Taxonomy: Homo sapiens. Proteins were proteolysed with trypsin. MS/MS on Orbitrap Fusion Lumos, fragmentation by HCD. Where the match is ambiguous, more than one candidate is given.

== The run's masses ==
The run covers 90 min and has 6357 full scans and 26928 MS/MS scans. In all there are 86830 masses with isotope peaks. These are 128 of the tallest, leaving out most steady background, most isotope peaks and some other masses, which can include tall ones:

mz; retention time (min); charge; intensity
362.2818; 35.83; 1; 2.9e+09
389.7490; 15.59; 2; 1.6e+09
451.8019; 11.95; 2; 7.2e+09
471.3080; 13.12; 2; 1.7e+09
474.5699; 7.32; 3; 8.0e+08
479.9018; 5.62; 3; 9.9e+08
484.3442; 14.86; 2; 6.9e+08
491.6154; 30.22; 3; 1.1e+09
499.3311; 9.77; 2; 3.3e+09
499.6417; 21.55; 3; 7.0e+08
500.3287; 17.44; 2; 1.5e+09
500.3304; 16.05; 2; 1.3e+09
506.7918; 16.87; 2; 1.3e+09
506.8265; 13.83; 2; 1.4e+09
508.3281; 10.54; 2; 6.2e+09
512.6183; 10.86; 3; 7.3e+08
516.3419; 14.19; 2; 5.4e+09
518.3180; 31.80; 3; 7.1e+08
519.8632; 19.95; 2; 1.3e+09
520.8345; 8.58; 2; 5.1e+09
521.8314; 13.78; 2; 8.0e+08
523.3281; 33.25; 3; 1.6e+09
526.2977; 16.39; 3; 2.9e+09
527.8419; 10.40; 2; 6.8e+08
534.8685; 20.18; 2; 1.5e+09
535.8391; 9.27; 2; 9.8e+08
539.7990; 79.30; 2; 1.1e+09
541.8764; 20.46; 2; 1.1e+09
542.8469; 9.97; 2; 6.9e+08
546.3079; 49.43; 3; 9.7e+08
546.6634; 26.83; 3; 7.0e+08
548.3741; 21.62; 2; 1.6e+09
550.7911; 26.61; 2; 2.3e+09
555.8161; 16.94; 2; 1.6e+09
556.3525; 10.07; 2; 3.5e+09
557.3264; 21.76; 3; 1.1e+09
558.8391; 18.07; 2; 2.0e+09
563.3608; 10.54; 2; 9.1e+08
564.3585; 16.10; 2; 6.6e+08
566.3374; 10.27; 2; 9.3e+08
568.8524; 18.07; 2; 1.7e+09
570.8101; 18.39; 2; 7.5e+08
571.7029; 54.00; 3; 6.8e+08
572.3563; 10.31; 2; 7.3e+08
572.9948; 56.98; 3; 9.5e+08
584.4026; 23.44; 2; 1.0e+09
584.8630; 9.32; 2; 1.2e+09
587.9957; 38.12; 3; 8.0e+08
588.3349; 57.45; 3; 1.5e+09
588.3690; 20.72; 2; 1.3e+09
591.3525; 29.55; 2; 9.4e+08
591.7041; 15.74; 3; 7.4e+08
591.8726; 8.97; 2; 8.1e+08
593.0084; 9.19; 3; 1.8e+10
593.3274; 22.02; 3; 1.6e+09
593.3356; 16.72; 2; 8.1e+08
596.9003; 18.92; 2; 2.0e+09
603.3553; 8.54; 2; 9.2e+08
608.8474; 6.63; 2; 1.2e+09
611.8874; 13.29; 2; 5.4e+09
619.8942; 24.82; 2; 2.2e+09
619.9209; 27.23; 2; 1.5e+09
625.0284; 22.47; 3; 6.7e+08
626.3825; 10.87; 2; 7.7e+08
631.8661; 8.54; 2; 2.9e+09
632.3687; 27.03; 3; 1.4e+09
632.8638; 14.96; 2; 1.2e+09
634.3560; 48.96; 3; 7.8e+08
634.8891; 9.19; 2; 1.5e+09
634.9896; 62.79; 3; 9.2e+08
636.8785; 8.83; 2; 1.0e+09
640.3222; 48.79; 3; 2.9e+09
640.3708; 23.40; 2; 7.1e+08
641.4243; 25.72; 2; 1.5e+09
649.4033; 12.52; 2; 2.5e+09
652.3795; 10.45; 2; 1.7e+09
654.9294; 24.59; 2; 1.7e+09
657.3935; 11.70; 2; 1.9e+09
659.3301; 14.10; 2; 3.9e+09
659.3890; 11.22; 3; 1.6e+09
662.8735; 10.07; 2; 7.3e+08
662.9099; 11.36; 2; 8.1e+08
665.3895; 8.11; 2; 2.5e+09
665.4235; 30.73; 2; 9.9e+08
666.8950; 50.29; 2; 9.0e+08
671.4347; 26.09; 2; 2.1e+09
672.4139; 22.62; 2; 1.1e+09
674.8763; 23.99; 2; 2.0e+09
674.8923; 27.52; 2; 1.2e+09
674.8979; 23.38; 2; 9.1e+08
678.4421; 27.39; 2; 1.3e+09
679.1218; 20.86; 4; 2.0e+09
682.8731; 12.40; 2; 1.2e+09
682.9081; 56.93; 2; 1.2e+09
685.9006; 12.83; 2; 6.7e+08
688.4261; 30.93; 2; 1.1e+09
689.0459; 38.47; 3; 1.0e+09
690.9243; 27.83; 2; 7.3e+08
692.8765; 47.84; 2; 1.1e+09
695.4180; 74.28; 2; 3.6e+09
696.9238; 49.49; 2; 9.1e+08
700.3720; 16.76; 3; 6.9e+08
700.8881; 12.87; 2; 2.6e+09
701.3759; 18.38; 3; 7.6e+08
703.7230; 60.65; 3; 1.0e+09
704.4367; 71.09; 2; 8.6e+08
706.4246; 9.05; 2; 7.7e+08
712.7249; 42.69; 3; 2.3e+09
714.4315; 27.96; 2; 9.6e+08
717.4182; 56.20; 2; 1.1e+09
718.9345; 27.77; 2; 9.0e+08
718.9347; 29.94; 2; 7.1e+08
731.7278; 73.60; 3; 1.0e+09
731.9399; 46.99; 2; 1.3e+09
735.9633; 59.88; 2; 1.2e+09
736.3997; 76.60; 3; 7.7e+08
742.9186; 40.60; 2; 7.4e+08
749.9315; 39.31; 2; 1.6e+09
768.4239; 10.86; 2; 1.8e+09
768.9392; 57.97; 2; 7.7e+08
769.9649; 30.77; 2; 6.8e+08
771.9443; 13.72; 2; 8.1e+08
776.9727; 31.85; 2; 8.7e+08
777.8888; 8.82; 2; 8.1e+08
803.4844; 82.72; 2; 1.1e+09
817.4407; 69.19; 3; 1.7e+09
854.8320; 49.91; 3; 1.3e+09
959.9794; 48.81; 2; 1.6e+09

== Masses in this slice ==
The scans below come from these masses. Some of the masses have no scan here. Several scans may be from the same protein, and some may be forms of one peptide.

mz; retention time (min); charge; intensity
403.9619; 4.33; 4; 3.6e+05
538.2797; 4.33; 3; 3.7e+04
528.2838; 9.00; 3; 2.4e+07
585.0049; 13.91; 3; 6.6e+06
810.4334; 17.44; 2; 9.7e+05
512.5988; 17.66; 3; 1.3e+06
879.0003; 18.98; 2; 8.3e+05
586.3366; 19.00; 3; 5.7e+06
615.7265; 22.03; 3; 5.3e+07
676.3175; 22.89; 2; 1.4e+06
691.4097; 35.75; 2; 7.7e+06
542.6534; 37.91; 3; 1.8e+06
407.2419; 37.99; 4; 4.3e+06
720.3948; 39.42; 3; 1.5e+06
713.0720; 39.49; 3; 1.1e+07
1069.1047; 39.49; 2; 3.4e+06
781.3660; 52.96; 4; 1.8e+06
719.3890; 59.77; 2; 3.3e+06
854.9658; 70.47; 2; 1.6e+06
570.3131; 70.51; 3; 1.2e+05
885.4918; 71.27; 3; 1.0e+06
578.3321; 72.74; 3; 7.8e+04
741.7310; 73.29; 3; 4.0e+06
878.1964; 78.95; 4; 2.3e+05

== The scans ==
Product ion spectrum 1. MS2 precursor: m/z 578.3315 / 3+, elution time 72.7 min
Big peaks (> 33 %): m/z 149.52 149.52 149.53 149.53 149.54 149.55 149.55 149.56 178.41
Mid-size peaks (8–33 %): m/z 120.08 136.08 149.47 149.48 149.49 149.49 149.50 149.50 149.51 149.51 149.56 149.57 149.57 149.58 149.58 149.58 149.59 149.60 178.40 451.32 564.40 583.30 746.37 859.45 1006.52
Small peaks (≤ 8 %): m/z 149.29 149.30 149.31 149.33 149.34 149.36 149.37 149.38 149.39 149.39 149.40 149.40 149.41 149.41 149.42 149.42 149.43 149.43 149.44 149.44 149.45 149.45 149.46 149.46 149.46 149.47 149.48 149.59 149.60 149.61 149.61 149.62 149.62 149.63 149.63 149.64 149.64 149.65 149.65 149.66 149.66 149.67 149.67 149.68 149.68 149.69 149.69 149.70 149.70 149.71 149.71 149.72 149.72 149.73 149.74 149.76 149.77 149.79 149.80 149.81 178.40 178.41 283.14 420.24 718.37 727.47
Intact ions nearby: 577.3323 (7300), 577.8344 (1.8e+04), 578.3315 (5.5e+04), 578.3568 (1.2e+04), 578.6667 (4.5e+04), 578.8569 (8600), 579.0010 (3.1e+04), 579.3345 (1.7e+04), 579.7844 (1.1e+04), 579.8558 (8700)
Sequences that fit:
#1 [+304.2071]-DYYLFYLK[+304.2071] (prob. 90%)
Protein: Methylenetetrahydrofolate reductase (NADPH) (MTHFR, P42898)
Labelled peaks: 120.08 imm F, 136.08 imm Y, 420.24 b1+, 451.32 y1+, 564.40 y2+, 583.30 b2+, 718.37 a3+, 727.47 y3+, 746.37 b3+, 859.45 b4+, 1006.52 b5+

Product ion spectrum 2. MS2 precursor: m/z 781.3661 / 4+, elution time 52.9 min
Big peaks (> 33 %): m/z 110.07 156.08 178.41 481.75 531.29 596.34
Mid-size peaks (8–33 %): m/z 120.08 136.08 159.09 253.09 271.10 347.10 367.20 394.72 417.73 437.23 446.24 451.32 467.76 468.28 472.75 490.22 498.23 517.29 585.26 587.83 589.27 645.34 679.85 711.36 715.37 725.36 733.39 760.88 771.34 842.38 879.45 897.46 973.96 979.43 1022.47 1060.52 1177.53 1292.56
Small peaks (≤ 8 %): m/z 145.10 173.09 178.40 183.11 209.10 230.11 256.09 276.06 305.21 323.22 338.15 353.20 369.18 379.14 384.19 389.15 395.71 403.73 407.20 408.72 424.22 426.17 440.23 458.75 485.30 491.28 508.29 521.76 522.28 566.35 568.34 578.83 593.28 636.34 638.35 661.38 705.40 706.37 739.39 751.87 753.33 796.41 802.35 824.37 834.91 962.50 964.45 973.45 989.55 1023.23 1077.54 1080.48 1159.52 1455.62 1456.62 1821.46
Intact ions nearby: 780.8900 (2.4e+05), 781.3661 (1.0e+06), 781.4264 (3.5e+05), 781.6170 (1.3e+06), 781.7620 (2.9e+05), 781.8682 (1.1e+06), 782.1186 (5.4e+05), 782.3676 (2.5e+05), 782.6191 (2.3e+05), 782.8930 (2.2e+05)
Sequences that fit:
#1 [+304.2071]-YQHTGAVLDC[+57.0215]AFYDPTHAWSGGLDH (prob. 99%)
Protein: Mitotic checkpoint protein BUB3 (BUB3, O43684)
Labelled peaks: 110.07 imm H, 120.08 imm F, 136.08 imm Y, 156.08 y1+, 159.09 imm W, 209.10 internal-HA, 230.11 internal-TGA, 253.09 y2-H2O+, 271.10 y2+, 276.06 internal-DC[+57.0215], 305.21 tag ion, 347.10 internal-DC[+57.0215]A, 367.20 b3++, 379.14 internal-C[+57.0215]AF, 384.19 y3+, 389.15 internal-LDC[+57.0215], 407.20 internal-PTHA, 408.72 b4-H2O++, 417.73 b4++, 426.17 internal-FYD, 437.23 b5-H2O++, 446.24 b5++, 468.28 b1+, 472.75 b6-H2O++, 481.75 b6++, 490.22 y9++, 498.23 y5+, 522.28 b7-H2O++, 531.29 b7++, 568.34 a2+, 578.83 b8-H2O++, 585.26 y6+, 587.83 b8++, 589.27 y11++, 593.28 internal-PTHAW, 596.34 b2+, 636.34 b9-H2O++, 645.34 b9++, 705.40 a3+, 725.36 b10++, 733.39 b3+, 751.87 b11-H2O++, 753.33 y7-H2O+, 760.88 b11++, 771.34 y7+, 824.37 y8-H2O+, 842.38 y8+, 962.50 b6+, 964.45 b14-H2O++, 973.45 b14++, 973.96 b14++ M+1, 979.43 y9+, 1080.48 y10+, 1159.52 y11-H2O+, 1177.53 y11+, 1292.56 y12+, 1455.62 y13+, 1456.62 y13+ M+1

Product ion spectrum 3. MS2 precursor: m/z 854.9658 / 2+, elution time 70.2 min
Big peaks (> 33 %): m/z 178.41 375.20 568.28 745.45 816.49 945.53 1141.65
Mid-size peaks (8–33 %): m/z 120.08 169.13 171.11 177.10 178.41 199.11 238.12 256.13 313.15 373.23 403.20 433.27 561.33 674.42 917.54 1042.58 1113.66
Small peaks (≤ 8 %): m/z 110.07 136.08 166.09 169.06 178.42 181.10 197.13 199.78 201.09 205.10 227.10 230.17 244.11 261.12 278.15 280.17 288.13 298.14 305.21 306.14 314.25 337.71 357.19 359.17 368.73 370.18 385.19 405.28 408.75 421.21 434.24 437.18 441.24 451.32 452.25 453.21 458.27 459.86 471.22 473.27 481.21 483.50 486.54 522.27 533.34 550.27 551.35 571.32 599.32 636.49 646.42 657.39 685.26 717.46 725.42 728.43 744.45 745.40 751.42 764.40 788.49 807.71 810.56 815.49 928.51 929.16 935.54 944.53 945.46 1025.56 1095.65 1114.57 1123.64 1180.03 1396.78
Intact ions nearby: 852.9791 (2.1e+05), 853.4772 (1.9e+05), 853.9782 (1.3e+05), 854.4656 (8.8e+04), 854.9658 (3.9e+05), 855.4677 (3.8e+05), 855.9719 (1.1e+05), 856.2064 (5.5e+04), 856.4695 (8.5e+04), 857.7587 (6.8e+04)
Sequences that fit:
#1 [+304.2071]-QQLAAEPVPTGFF (prob. 99%)
Protein: WD repeat-containing protein 41 (WDR41, Q9HAD4)
Labelled peaks: 120.08 imm F, 166.09 y1+, 169.13 internal-PV-CO, 171.11 internal-PT-CO, 177.10 internal-GF-CO, 181.10 internal-PT-H2O, 197.13 internal-PV, 199.11 internal-PT, 201.09 internal-AE, 205.10 internal-GF, 227.10 internal-EP, 238.12 internal-PTG-H2O, 256.13 internal-PTG, 288.13 internal-TGF-H2O, 298.14 internal-AEP, 305.21 tag ion, 306.14 internal-TGF, 313.15 y2+, 370.18 y3+, 403.20 internal-PTGF, 405.28 a1+, 433.27 b1+, 452.25 internal-PVPTG, 453.21 y4-H2O+, 471.22 y4+, 533.34 a2+, 550.27 y5-H2O+, 561.33 b2+, 568.28 y5+, 599.32 internal-PVPTGF, 646.42 a3+, 657.39 b3-NH3+, 674.42 b3+, 717.46 a4+, 728.43 b4-NH3+, 745.45 b4+, 764.40 y7+, 788.49 a5+, 816.49 b5+, 917.54 a6+, 928.51 b6-NH3+, 945.53 b6+, 1025.56 b7-NH3+, 1042.58 b7+, 1113.66 a8+, 1123.64 b8-H2O+, 1141.65 b8+, 1396.78 b11+

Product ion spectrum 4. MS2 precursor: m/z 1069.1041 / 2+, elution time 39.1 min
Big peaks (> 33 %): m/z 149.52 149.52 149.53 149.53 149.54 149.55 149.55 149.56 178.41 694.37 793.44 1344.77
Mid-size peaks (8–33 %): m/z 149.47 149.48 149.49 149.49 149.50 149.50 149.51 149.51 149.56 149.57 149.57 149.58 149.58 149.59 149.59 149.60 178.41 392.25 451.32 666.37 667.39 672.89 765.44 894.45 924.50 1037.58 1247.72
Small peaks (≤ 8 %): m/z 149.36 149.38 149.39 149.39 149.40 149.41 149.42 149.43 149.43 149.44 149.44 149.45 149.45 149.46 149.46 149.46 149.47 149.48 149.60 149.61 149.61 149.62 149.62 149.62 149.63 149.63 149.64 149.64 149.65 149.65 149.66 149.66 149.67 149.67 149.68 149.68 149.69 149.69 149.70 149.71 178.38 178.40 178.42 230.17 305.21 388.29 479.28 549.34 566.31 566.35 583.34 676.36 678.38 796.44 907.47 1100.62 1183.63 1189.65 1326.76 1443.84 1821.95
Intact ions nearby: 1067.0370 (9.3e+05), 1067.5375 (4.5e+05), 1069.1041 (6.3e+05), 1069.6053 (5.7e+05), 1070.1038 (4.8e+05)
Sequences that fit:
#1 [+304.2071]-SSSQVPPILQETDK[+304.2071] (prob. 99%)
Protein: Protein LYRIC (MTDH, Q86UE4)
Labelled peaks: 305.21 tag ion, 392.25 b1+, 451.32 y1+, 479.28 b2+, 549.34 internal-PPILQ, 566.31 b3+, 566.35 y2+, 666.37 a4+, 667.39 y3+, 672.89 y9++, 676.36 b4-H2O+, 678.38 internal-PPILQE, 694.37 b4+, 765.44 a5+, 793.44 b5+, 796.44 y4+, 907.47 y5-NH3+, 924.50 y5+, 1037.58 y6+, 1100.62 b8+, 1247.72 y8+, 1326.76 y9-H2O+, 1344.77 y9+, 1443.84 y10+

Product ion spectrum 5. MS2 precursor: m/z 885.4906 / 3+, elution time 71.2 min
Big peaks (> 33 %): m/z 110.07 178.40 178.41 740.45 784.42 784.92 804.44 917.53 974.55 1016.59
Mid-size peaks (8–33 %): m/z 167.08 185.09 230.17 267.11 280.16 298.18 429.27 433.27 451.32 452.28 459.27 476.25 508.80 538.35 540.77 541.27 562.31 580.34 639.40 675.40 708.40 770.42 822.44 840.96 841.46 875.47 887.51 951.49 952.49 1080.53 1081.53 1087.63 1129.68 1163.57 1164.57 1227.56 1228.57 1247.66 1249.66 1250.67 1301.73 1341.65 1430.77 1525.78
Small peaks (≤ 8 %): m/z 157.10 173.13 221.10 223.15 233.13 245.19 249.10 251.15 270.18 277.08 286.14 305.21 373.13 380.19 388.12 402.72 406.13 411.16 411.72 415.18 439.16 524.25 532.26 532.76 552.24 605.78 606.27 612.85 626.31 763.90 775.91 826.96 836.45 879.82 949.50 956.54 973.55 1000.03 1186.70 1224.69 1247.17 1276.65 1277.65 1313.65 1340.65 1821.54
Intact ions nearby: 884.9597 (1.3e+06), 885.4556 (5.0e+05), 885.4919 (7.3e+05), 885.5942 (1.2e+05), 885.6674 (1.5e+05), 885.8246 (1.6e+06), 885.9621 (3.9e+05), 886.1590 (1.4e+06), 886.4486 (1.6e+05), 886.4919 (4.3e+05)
Sequences that fit:
#1 [+304.2071]-QELEIVIGDEHISFTTSK[+304.2071] (prob. 99%)
Protein: Protein mago nashi homolog (MAGOH, P61326) (or a close relative)
Labelled peaks: 110.07 imm H, 223.15 internal-HI-CO, 249.10 internal-EH-H2O, 251.15 internal-HI, 267.11 internal-EH, 270.18 internal-VIG, 286.14 internal-IGD, 305.21 tag ion, 380.19 internal-EHI, 415.18 internal-IGDE, 433.27 b1+, 439.16 internal-GDEH, 451.32 y1+, 538.35 y2+, 562.31 b2+, 612.85 y8++, 639.40 y3+, 675.40 b3+, 740.45 y4+, 784.42 b11++, 784.92 b11++ M+1, 804.44 b4+, 840.96 b12++, 841.46 b12++ M+1, 875.47 b13-H2O++, 879.82 prec-NH3+++, 887.51 y5+, 917.53 b5+, 949.50 b14-NH3++, 956.54 y6-H2O+, 974.55 y6+, 1016.59 b6+, 1087.63 y7+, 1129.68 b7+, 1186.70 b8+, 1224.69 y8+, 1301.73 b9+, 1430.77 b10+, 1525.78 y11+

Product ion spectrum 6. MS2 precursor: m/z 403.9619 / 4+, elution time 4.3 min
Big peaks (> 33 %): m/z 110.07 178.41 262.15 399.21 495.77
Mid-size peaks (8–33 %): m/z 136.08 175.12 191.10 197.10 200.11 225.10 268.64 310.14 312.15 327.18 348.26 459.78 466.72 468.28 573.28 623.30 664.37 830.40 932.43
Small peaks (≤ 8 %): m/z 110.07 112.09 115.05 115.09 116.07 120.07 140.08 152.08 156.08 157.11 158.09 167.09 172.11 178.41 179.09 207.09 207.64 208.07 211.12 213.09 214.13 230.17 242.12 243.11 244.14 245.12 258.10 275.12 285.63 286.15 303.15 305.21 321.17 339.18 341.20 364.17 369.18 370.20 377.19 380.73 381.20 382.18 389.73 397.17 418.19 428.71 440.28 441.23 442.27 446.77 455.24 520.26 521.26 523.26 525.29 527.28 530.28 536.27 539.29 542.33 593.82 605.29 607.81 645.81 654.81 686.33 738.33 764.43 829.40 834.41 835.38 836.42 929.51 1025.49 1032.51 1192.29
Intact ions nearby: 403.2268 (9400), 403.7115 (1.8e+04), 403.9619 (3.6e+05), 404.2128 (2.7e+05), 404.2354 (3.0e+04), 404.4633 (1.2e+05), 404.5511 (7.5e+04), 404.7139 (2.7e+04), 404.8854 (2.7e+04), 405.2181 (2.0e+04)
Sequences that fit:
#1 [+304.2071]-YGRPPDSHHSR (prob. 99%)
Protein: Serine/arginine-rich splicing factor 2 (SRSF2, Q01130)
Labelled peaks: 110.07 imm H, 112.09 imm R-NH3, 136.08 imm Y, 157.11 y1-H2O+, 158.09 y1-NH3+, 175.12 y1+, 191.10 y3-H2O++, 197.10 internal-SH-CO, 200.11 y3++, 207.09 internal-SH-H2O, 213.09 internal-PD, 214.13 internal-GR, 225.10 internal-SH, 244.14 y2-H2O+, 245.12 y2-NH3+, 262.15 y2+, 268.64 y4++, 275.12 internal-HH, 303.15 y5-H2O++, 305.21 tag ion, 310.14 internal-PPD, 312.15 y5++, 341.20 b3++, 380.73 b4-H2O++, 381.20 y3-H2O+, 382.18 y3-NH3+, 389.73 b4++, 397.17 internal-PPDS, 399.21 y3+, 418.19 y7++, 440.28 a1+, 466.72 y8++, 468.28 b1+, 495.77 b6++, 530.28 b7-H2O++, 536.27 y4+, 539.29 b7++, 573.28 y10++, 605.29 y5-H2O+, 607.81 b8++, 623.30 y5+, 664.37 b3-NH3+, 738.33 y6+, 835.38 y7+, 932.43 y8+

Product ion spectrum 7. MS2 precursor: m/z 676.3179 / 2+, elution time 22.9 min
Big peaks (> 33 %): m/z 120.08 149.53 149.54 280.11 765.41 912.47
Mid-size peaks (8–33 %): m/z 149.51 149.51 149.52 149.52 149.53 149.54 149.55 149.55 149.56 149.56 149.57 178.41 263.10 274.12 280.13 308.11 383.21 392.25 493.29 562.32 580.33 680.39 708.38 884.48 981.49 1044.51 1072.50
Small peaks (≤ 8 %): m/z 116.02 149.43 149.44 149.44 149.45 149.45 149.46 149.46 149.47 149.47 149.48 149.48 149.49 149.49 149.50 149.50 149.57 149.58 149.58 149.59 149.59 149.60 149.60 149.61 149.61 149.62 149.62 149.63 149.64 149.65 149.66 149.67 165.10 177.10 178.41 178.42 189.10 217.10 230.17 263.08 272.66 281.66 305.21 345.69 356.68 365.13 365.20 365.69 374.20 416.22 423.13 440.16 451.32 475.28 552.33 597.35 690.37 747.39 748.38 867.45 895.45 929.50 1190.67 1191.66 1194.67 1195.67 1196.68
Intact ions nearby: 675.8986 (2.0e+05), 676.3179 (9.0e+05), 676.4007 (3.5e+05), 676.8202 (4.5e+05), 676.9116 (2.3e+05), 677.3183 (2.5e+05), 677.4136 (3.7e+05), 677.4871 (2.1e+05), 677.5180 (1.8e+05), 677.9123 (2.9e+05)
Sequences that fit:
#1 [+304.2071]-STSQGFC[+57.0215]FN (prob. 99%)
Protein: Septin-11 (SEPTIN11, Q9NVA2)
Labelled peaks: 120.08 imm F, 263.10 y2-NH3+, 280.13 y2+, 305.21 tag ion, 365.13 internal-GFC[+57.0215], 392.25 b1+, 423.13 y3-NH3+, 440.16 y3+, 475.28 b2-H2O+, 493.29 b2+, 552.33 a3+, 562.32 b3-H2O+, 580.33 b3+, 680.39 a4+, 690.37 b4-H2O+, 708.38 b4+, 747.39 b5-H2O+, 748.38 b5-NH3+, 765.41 b5+, 884.48 a6+, 895.45 b6-NH3+, 912.47 b6+, 1044.51 a7+, 1072.50 b7+

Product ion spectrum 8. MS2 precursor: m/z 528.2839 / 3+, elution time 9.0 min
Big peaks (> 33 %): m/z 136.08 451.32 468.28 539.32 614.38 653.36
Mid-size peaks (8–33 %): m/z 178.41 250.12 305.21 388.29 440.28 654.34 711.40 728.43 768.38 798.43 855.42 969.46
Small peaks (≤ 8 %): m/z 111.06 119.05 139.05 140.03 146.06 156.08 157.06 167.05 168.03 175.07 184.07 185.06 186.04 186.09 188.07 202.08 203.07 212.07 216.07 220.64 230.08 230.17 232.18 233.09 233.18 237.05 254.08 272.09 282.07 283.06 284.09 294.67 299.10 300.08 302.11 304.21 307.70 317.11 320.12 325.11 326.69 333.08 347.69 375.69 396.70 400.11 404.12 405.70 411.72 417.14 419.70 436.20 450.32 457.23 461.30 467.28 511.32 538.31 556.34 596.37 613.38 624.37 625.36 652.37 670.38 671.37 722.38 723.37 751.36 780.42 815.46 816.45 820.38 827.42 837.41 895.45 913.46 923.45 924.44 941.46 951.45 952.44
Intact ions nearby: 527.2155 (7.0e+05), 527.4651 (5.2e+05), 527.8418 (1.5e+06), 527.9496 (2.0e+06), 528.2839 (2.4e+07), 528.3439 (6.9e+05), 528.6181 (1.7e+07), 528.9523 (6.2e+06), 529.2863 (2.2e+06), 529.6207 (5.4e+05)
Sequences that fit:
#1 [+304.2071]-YANN[+0.9840]SNYK[+304.2071] (prob. 80%)
#2 [+304.2071]-YAN[+0.9840]NSNYK[+304.2071] (prob. 20%)
Localization is not certain.
Protein: Protein mago nashi homolog (MAGOH, P61326) (or a close relative)
Labelled peaks for the first candidate: 136.08 imm Y, 175.07 internal-N[+0.9840]S-CO, 184.07 internal-SN-H2O, 185.06 internal-N[+0.9840]S-H2O, 186.09 internal-AN, 202.08 internal-SN, 203.07 internal-N[+0.9840]S, 230.08 internal-NN[+0.9840], 299.10 internal-NN[+0.9840]S-H2O, 305.21 tag ion, 307.70 y2++, 317.11 internal-NN[+0.9840]S, 440.28 a1+, 451.32 y1+, 457.23 y5-NH3++, 468.28 b1+, 511.32 a2+, 539.32 b2+, 596.37 y2-H2O+, 614.38 y2+, 625.36 a3+, 653.36 b3+, 711.40 y3-NH3+, 728.43 y3+, 751.36 b4-NH3+, 768.38 b4+, 798.43 y4-NH3+, 815.46 y4+, 827.42 a5+, 837.41 b5-H2O+, 855.42 b5+, 913.46 y5-NH3+, 941.46 a6+, 951.45 b6-H2O+, 952.44 b6-NH3+, 969.46 b6+

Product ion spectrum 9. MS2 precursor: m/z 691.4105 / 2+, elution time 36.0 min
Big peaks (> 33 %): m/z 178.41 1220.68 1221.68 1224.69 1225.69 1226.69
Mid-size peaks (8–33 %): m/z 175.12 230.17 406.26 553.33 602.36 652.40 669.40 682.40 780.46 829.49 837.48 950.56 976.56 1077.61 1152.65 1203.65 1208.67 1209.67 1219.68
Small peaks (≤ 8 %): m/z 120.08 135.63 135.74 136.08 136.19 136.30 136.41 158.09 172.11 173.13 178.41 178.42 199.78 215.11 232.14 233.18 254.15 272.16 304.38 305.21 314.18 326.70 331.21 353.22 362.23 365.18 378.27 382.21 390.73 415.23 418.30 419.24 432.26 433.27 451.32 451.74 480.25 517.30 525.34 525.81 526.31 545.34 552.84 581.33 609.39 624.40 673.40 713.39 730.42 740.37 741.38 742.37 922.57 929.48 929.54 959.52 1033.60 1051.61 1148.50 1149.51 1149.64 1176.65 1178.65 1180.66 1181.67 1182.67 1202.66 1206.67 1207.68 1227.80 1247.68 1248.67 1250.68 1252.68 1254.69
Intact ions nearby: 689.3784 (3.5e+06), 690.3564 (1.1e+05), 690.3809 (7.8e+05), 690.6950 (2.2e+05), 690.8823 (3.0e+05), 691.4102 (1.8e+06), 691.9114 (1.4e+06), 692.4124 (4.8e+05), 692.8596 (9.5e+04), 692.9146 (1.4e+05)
Sequences that fit:
#1 [+304.2071]-TFVQGLTVGR (prob. 99%)
Protein: Glypican-6 (GPC6, Q9Y625)
Labelled peaks: 120.08 imm F, 158.09 y1-NH3+, 175.12 y1+, 215.11 y2-NH3+, 232.14 y2+, 254.15 internal-GLT-H2O, 272.16 internal-GLT, 305.21 tag ion, 314.18 y3-NH3+, 331.21 y3+, 378.27 a1+, 406.26 b1+, 415.23 y4-NH3+, 432.26 y4+, 525.34 a2+, 545.34 y5+, 553.33 b2+, 602.36 y6+, 624.40 a3+, 652.40 b3+, 682.40 prec-H2O++, 713.39 y7-NH3+, 730.42 y7+, 780.46 b4+, 829.49 y8+, 837.48 b5+, 922.57 a6+, 950.56 b6+, 959.52 y9-NH3+, 976.56 y9+, 1033.60 b7-H2O+, 1051.61 b7+

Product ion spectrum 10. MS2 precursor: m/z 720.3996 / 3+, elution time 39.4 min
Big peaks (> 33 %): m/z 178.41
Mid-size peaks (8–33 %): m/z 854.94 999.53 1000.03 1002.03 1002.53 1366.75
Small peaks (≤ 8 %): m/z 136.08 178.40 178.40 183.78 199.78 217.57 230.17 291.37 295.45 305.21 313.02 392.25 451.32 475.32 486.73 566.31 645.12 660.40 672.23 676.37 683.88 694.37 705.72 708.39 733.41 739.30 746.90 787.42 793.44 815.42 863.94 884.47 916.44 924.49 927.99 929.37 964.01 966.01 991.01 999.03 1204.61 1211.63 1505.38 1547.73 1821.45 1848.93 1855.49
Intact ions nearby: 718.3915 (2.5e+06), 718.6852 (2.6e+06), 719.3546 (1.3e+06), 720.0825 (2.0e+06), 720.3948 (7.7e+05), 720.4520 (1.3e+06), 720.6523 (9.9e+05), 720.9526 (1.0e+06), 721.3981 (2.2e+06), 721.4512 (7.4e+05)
Sequences that fit:
#1 [+304.2071]-SSSQVPPILQETDK[+304.2071] + a sodium ion in place of a proton (+21.982 Da) (site open) (prob. 40%)
#2 another sequence or form (prob. 60%)
Protein: Protein LYRIC (MTDH, Q86UE4), if the peptide is right
Labelled peaks: 305.21 tag ion, 392.25 b1+, 451.32 y1+, 566.31 b3+, 683.88 y9++, 694.37 b4+, 733.41 y10++, 793.44 b5+, 884.47 y13++, 1366.75 y9+

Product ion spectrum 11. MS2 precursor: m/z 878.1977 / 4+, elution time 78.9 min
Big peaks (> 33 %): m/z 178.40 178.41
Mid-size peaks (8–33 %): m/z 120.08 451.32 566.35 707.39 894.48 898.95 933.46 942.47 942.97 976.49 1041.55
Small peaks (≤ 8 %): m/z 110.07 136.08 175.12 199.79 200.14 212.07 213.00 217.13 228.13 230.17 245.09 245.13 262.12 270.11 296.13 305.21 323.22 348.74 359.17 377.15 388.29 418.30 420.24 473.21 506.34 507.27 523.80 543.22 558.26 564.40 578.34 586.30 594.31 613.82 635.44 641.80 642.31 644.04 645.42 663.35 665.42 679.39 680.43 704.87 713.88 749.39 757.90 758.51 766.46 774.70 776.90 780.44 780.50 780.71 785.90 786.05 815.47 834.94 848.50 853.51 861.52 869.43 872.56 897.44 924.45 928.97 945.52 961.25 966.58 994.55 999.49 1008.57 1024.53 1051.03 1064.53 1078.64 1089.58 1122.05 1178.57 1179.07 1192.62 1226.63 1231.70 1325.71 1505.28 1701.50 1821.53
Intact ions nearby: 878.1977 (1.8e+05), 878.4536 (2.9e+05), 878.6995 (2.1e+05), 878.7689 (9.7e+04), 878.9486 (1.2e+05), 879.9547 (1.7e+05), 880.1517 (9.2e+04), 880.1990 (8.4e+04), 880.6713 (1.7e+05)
Sequences that fit:
#1 [+304.2071]-DSSLPGDLHVTSGPESPFNNIFNDVDK[+304.2071] (prob. 99%)
Protein: Serine/threonine-protein kinase LMTK2 (LMTK2, Q8IWU2)
Labelled peaks: 110.07 imm H, 120.08 imm F, 270.11 internal-PGD, 305.21 tag ion, 359.17 internal-PFN, 377.15 internal-FND, 420.24 b1+, 451.32 y1+, 473.21 internal-PFNN, 507.27 b2+, 566.35 y2+, 586.30 internal-PFNNI, 594.31 b3+, 613.82 b9++, 663.35 b10++, 665.42 y3+, 679.39 a4+, 704.87 b11-H2O++, 707.39 b4+, 713.88 b11++, 776.90 b13-H2O++, 780.44 y4+, 785.90 b13++, 894.48 y5+, 898.95 b15++, 933.46 b16-H2O++, 942.47 b16++, 942.97 b16++ M+1, 976.49 b7+, 1024.53 y6-NH3+, 1041.55 y6+, 1064.53 b18++, 1089.58 b8+, 1178.57 b20++, 1179.07 b20++ M+1, 1226.63 b9+, 1325.71 b10+

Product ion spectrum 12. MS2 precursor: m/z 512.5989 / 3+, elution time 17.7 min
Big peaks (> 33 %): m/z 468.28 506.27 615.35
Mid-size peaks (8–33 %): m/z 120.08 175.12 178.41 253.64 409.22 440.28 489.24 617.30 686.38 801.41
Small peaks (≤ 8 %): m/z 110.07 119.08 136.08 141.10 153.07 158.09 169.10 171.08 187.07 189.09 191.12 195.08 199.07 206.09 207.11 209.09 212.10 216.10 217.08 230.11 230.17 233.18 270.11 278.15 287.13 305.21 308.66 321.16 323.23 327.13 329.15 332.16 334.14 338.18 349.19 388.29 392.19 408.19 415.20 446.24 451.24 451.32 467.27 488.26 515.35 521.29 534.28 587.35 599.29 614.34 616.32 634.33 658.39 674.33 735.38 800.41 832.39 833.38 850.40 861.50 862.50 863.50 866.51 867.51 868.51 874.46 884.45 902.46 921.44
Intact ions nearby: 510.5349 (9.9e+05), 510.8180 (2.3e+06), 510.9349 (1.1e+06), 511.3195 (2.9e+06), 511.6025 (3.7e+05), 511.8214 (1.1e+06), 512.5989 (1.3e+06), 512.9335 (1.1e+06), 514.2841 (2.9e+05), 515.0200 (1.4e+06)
Sequences that fit:
#1 [+304.2071]-YFADTQPAYR (prob. 99%)
Protein: Volume-regulated anion channel subunit LRRC8A (LRRC8A, Q8IWT6)
Labelled peaks: 120.08 imm F, 136.08 imm Y, 141.10 internal-PA-CO, 158.09 y1-NH3+, 169.10 internal-PA, 175.12 y1+, 187.07 internal-AD, 189.09 internal-DT-CO, 199.07 internal-DT-H2O, 212.10 internal-TQ-H2O, 217.08 internal-DT, 230.11 internal-TQ, 253.64 y4++, 305.21 tag ion, 321.16 y2-NH3+, 332.16 internal-PAY, 334.14 internal-FAD, 338.18 y2+, 392.19 y3-NH3+, 409.22 y3+, 440.28 a1+, 468.28 b1+, 488.26 y4-H2O+, 489.24 y4-NH3+, 506.27 y4+, 587.35 a2+, 615.35 b2+, 617.30 y5-NH3+, 634.33 y5+, 658.39 a3+, 686.38 b3+, 735.38 y6+, 801.41 b4+, 832.39 y7-H2O+, 833.38 y7-NH3+, 850.40 y7+, 874.46 a5+, 884.45 b5-H2O+, 902.46 b5+, 921.44 y8+

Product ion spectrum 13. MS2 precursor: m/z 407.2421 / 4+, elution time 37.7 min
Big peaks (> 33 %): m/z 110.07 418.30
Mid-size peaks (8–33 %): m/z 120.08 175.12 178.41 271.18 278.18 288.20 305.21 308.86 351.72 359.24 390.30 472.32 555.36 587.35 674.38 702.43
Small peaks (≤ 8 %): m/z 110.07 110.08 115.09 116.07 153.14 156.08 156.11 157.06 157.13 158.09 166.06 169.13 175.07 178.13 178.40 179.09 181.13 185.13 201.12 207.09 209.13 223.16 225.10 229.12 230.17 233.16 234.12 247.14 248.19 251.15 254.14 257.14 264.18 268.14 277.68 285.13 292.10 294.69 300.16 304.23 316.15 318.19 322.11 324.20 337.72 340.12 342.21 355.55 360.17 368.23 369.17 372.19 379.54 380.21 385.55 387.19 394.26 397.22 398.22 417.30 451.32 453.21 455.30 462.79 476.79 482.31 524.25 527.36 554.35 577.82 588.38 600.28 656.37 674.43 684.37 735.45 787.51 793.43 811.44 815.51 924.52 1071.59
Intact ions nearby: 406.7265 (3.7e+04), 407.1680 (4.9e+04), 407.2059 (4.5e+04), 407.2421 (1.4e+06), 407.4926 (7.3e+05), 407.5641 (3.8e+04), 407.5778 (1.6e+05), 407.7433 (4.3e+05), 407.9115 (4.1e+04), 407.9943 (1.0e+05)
Sequences that fit:
#1 [+304.2071]-LHFLHSDLALR (prob. 99%)
Protein: Serine/threonine-protein kinase LMTK2 (LMTK2, Q8IWU2)
Labelled peaks: 110.07 imm H, 120.08 imm F, 157.13 internal-LA-CO, 158.09 y1-NH3+, 175.12 y1+, 185.13 internal-LA, 201.12 internal-DL-CO, 207.09 internal-HS-H2O, 223.16 internal-LH-CO, 225.10 internal-HS, 229.12 internal-DL, 251.15 internal-LH, 257.14 internal-HF-CO, 271.18 y2-NH3+, 278.18 b2++, 285.13 internal-HF, 288.20 y2+, 300.16 internal-DLA, 305.21 tag ion, 316.15 internal-SDL, 318.19 b5+++, 322.11 internal-HSD-H2O, 340.12 internal-HSD, 342.21 y3-NH3+, 351.72 b3++, 359.24 y3+, 385.55 b7+++, 387.19 internal-SDLA, 390.30 a1+, 397.22 y7-H2O++, 398.22 internal-HFL, 418.30 b1+, 453.21 internal-LHSD, 455.30 y4-NH3+, 472.32 y4+, 476.79 b5++, 527.36 a2+, 555.36 b2+, 577.82 b7++, 587.35 y5+, 656.37 y6-H2O+, 674.38 y6+, 674.43 a3+, 702.43 b3+, 787.51 a4+, 793.43 y7-H2O+, 811.44 y7+, 815.51 b4+, 924.52 y8+, 1071.59 y9+

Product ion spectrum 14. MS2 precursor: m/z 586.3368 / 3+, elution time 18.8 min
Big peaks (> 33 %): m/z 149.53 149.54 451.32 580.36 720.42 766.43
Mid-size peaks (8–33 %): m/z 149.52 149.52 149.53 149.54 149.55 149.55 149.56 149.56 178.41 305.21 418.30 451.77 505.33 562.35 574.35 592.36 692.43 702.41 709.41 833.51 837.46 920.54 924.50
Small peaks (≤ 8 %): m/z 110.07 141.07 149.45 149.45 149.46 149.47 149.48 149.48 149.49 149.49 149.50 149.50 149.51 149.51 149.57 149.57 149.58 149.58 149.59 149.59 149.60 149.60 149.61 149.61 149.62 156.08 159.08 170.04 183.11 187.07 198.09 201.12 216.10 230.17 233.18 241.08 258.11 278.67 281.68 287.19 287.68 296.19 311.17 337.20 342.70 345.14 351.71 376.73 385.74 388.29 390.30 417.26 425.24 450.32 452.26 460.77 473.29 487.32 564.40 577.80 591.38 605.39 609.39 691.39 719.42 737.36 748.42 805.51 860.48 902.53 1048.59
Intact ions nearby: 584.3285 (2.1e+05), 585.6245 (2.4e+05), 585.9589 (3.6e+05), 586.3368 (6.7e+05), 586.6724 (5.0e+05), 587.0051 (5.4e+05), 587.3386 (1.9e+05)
Sequences that fit:
#1 [+304.2071]-LSSQISAGEEK[+304.2071] (prob. 99%)
Protein: Protein LYRIC (MTDH, Q86UE4)
Labelled peaks: 141.07 internal-SA-H2O, 159.08 internal-SA, 183.11 internal-IS-H2O, 187.07 internal-GE, 198.09 internal-SQ-H2O, 201.12 internal-IS, 216.10 internal-SQ, 258.11 internal-AGE, 281.68 y2-H2O++, 305.21 tag ion, 345.14 internal-SAGE, 390.30 a1+, 418.30 b1+, 451.32 y1+, 487.32 b2-H2O+, 505.33 b2+, 562.35 y2-H2O+, 574.35 b3-H2O+, 580.36 y2+, 592.36 b3+, 691.39 y3-H2O+, 692.43 a4+, 702.41 b4-H2O+, 709.41 y3+, 720.42 b4+, 748.42 y4-H2O+, 766.43 y4+, 805.51 a5+, 833.51 b5+, 837.46 y5+, 902.53 b6-H2O+, 920.54 b6+, 924.50 y6+, 1048.59 b8+

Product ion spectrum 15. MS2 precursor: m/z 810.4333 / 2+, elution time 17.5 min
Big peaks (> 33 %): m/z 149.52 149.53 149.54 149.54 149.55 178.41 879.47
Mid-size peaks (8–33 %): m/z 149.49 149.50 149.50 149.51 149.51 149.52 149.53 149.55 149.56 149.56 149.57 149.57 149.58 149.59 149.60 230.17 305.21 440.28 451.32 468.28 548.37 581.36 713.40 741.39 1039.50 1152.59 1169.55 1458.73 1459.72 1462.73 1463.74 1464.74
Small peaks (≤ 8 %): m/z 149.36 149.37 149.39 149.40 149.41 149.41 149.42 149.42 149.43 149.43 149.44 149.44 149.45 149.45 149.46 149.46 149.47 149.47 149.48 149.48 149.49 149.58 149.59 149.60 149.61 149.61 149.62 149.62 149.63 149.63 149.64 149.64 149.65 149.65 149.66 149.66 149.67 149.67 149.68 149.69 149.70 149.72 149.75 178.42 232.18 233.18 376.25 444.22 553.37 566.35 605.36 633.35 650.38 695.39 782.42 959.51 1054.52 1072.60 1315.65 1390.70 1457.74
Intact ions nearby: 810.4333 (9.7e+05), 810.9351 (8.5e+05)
Sequences that fit:
#1 [+304.2071]-ASFAPM[+15.9949]EDK[+304.2071] (prob. 90%)
Protein: Outer dense fiber protein 2 (ODF2, Q5BJF6)
Labelled peaks: 305.21 tag ion, 376.25 b1+, 451.32 y1+, 566.35 y2+, 695.39 y3+, 1054.52 b7+, 1169.55 b8+

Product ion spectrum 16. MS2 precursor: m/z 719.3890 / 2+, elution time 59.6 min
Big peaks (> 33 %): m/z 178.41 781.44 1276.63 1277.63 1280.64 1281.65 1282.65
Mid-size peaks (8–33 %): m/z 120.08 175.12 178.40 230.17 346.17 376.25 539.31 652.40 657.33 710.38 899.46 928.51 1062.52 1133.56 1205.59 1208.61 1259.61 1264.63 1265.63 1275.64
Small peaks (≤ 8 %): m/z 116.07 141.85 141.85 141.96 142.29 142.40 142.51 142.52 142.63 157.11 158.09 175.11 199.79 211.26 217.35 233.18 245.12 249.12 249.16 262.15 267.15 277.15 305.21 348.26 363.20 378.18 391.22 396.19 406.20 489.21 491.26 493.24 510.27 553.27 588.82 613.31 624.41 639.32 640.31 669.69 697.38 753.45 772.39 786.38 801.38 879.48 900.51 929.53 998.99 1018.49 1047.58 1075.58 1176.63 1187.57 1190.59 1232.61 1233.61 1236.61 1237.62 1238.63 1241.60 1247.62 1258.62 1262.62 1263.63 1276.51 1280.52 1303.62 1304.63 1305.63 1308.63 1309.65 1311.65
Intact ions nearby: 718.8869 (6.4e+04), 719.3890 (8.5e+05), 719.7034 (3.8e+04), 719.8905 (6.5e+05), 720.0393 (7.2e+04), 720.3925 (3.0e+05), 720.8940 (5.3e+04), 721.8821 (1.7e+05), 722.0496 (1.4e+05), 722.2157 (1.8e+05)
Sequences that fit:
#1 [+304.2071]-AYLEFFTSR (prob. 99%)
Protein: Methylenetetrahydrofolate reductase (NADPH) (MTHFR, P42898)
Labelled peaks: 120.08 imm F, 157.11 y1-H2O+, 158.09 y1-NH3+, 175.12 y1+, 245.12 y2-NH3+, 262.15 y2+, 305.21 tag ion, 346.17 y3-NH3+, 348.26 a1+, 363.20 y3+, 376.25 b1+, 378.18 internal-FFT-H2O, 396.19 internal-FFT, 406.20 internal-YLE, 493.24 y4-NH3+, 510.27 y4+, 539.31 b2+, 553.27 internal-YLEF, 624.41 a3+, 639.32 y5-H2O+, 640.31 y5-NH3+, 652.40 b3+, 657.33 y5+, 710.38 prec-H2O++, 753.45 a4+, 781.44 b4+, 786.38 y6+, 899.46 y7+, 900.51 a5+, 928.51 b5+, 1047.58 a6+, 1062.52 y8+, 1075.58 b6+, 1176.63 b7+

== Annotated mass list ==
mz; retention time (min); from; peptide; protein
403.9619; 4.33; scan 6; [+304.2071]-YGRPPDSHHSR; SRSF2
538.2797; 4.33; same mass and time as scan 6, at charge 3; [+304.2071]-YGRPPDSHHSR; SRSF2
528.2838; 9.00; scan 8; [+304.2071]-YANN[+0.9840]SNYK[+304.2071] (site uncertain); MAGOH (or a close relative)
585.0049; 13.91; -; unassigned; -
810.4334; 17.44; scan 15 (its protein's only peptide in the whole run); [+304.2071]-ASFAPM[+15.9949]EDK[+304.2071]; ODF2 (rests on one peptide)
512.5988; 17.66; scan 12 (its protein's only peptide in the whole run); [+304.2071]-YFADTQPAYR; LRRC8A (rests on one peptide)
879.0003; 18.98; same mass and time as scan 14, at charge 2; [+304.2071]-LSSQISAGEEK[+304.2071]; MTDH
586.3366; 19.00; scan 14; [+304.2071]-LSSQISAGEEK[+304.2071]; MTDH
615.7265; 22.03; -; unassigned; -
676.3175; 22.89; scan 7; [+304.2071]-STSQGFC[+57.0215]FN; SEPTIN11
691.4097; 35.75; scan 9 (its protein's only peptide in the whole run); [+304.2071]-TFVQGLTVGR; GPC6 (rests on one peptide)
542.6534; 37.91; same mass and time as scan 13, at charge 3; [+304.2071]-LHFLHSDLALR; LMTK2
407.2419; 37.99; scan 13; [+304.2071]-LHFLHSDLALR; LMTK2
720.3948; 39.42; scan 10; [+304.2071]-SSSQVPPILQETDK[+304.2071] plus a sodium ion in place of a proton (+21.982 Da), site not determined (only a guess); MTDH, if the peptide is right
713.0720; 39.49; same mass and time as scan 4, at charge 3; [+304.2071]-SSSQVPPILQETDK[+304.2071]; MTDH
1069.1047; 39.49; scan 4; [+304.2071]-SSSQVPPILQETDK[+304.2071]; MTDH
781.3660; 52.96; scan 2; [+304.2071]-YQHTGAVLDC[+57.0215]AFYDPTHAWSGGLDH; BUB3
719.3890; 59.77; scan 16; [+304.2071]-AYLEFFTSR; MTHFR
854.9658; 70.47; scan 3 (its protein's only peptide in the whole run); [+304.2071]-QQLAAEPVPTGFF; WDR41 (rests on one peptide)
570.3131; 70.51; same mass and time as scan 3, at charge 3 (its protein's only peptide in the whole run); [+304.2071]-QQLAAEPVPTGFF; WDR41 (rests on one peptide)
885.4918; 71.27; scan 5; [+304.2071]-QELEIVIGDEHISFTTSK[+304.2071]; MAGOH (or a close relative)
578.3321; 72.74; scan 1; [+304.2071]-DYYLFYLK[+304.2071]; MTHFR
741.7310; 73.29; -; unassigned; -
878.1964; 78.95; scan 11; [+304.2071]-DSSLPGDLHVTSGPESPFNNIFNDVDK[+304.2071]; LMTK2

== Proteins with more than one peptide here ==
- Scans 1 and 16: 2 peptides of Methylenetetrahydrofolate reductase (NADPH) (MTHFR, P42898). These scans cover residues 402-409 and 511-519 of its 656 residues.
- Scans 4 and 14: 2 peptides of Protein LYRIC (MTDH, Q86UE4). These scans cover residues 293-303 and 532-545 of its 582 residues. Scan 10 may belong here too.
- Scans 5 and 8: 2 peptides of Protein mago nashi homolog (MAGOH, P61326). These scans cover residues 34-41 and 86-103 of its 146 residues. Each could also come from a close relative.
- Scans 11 and 13: 2 peptides of Serine/threonine-protein kinase LMTK2 (LMTK2, Q8IWU2). These scans cover residues 259-269 and 615-641 of its 1503 residues.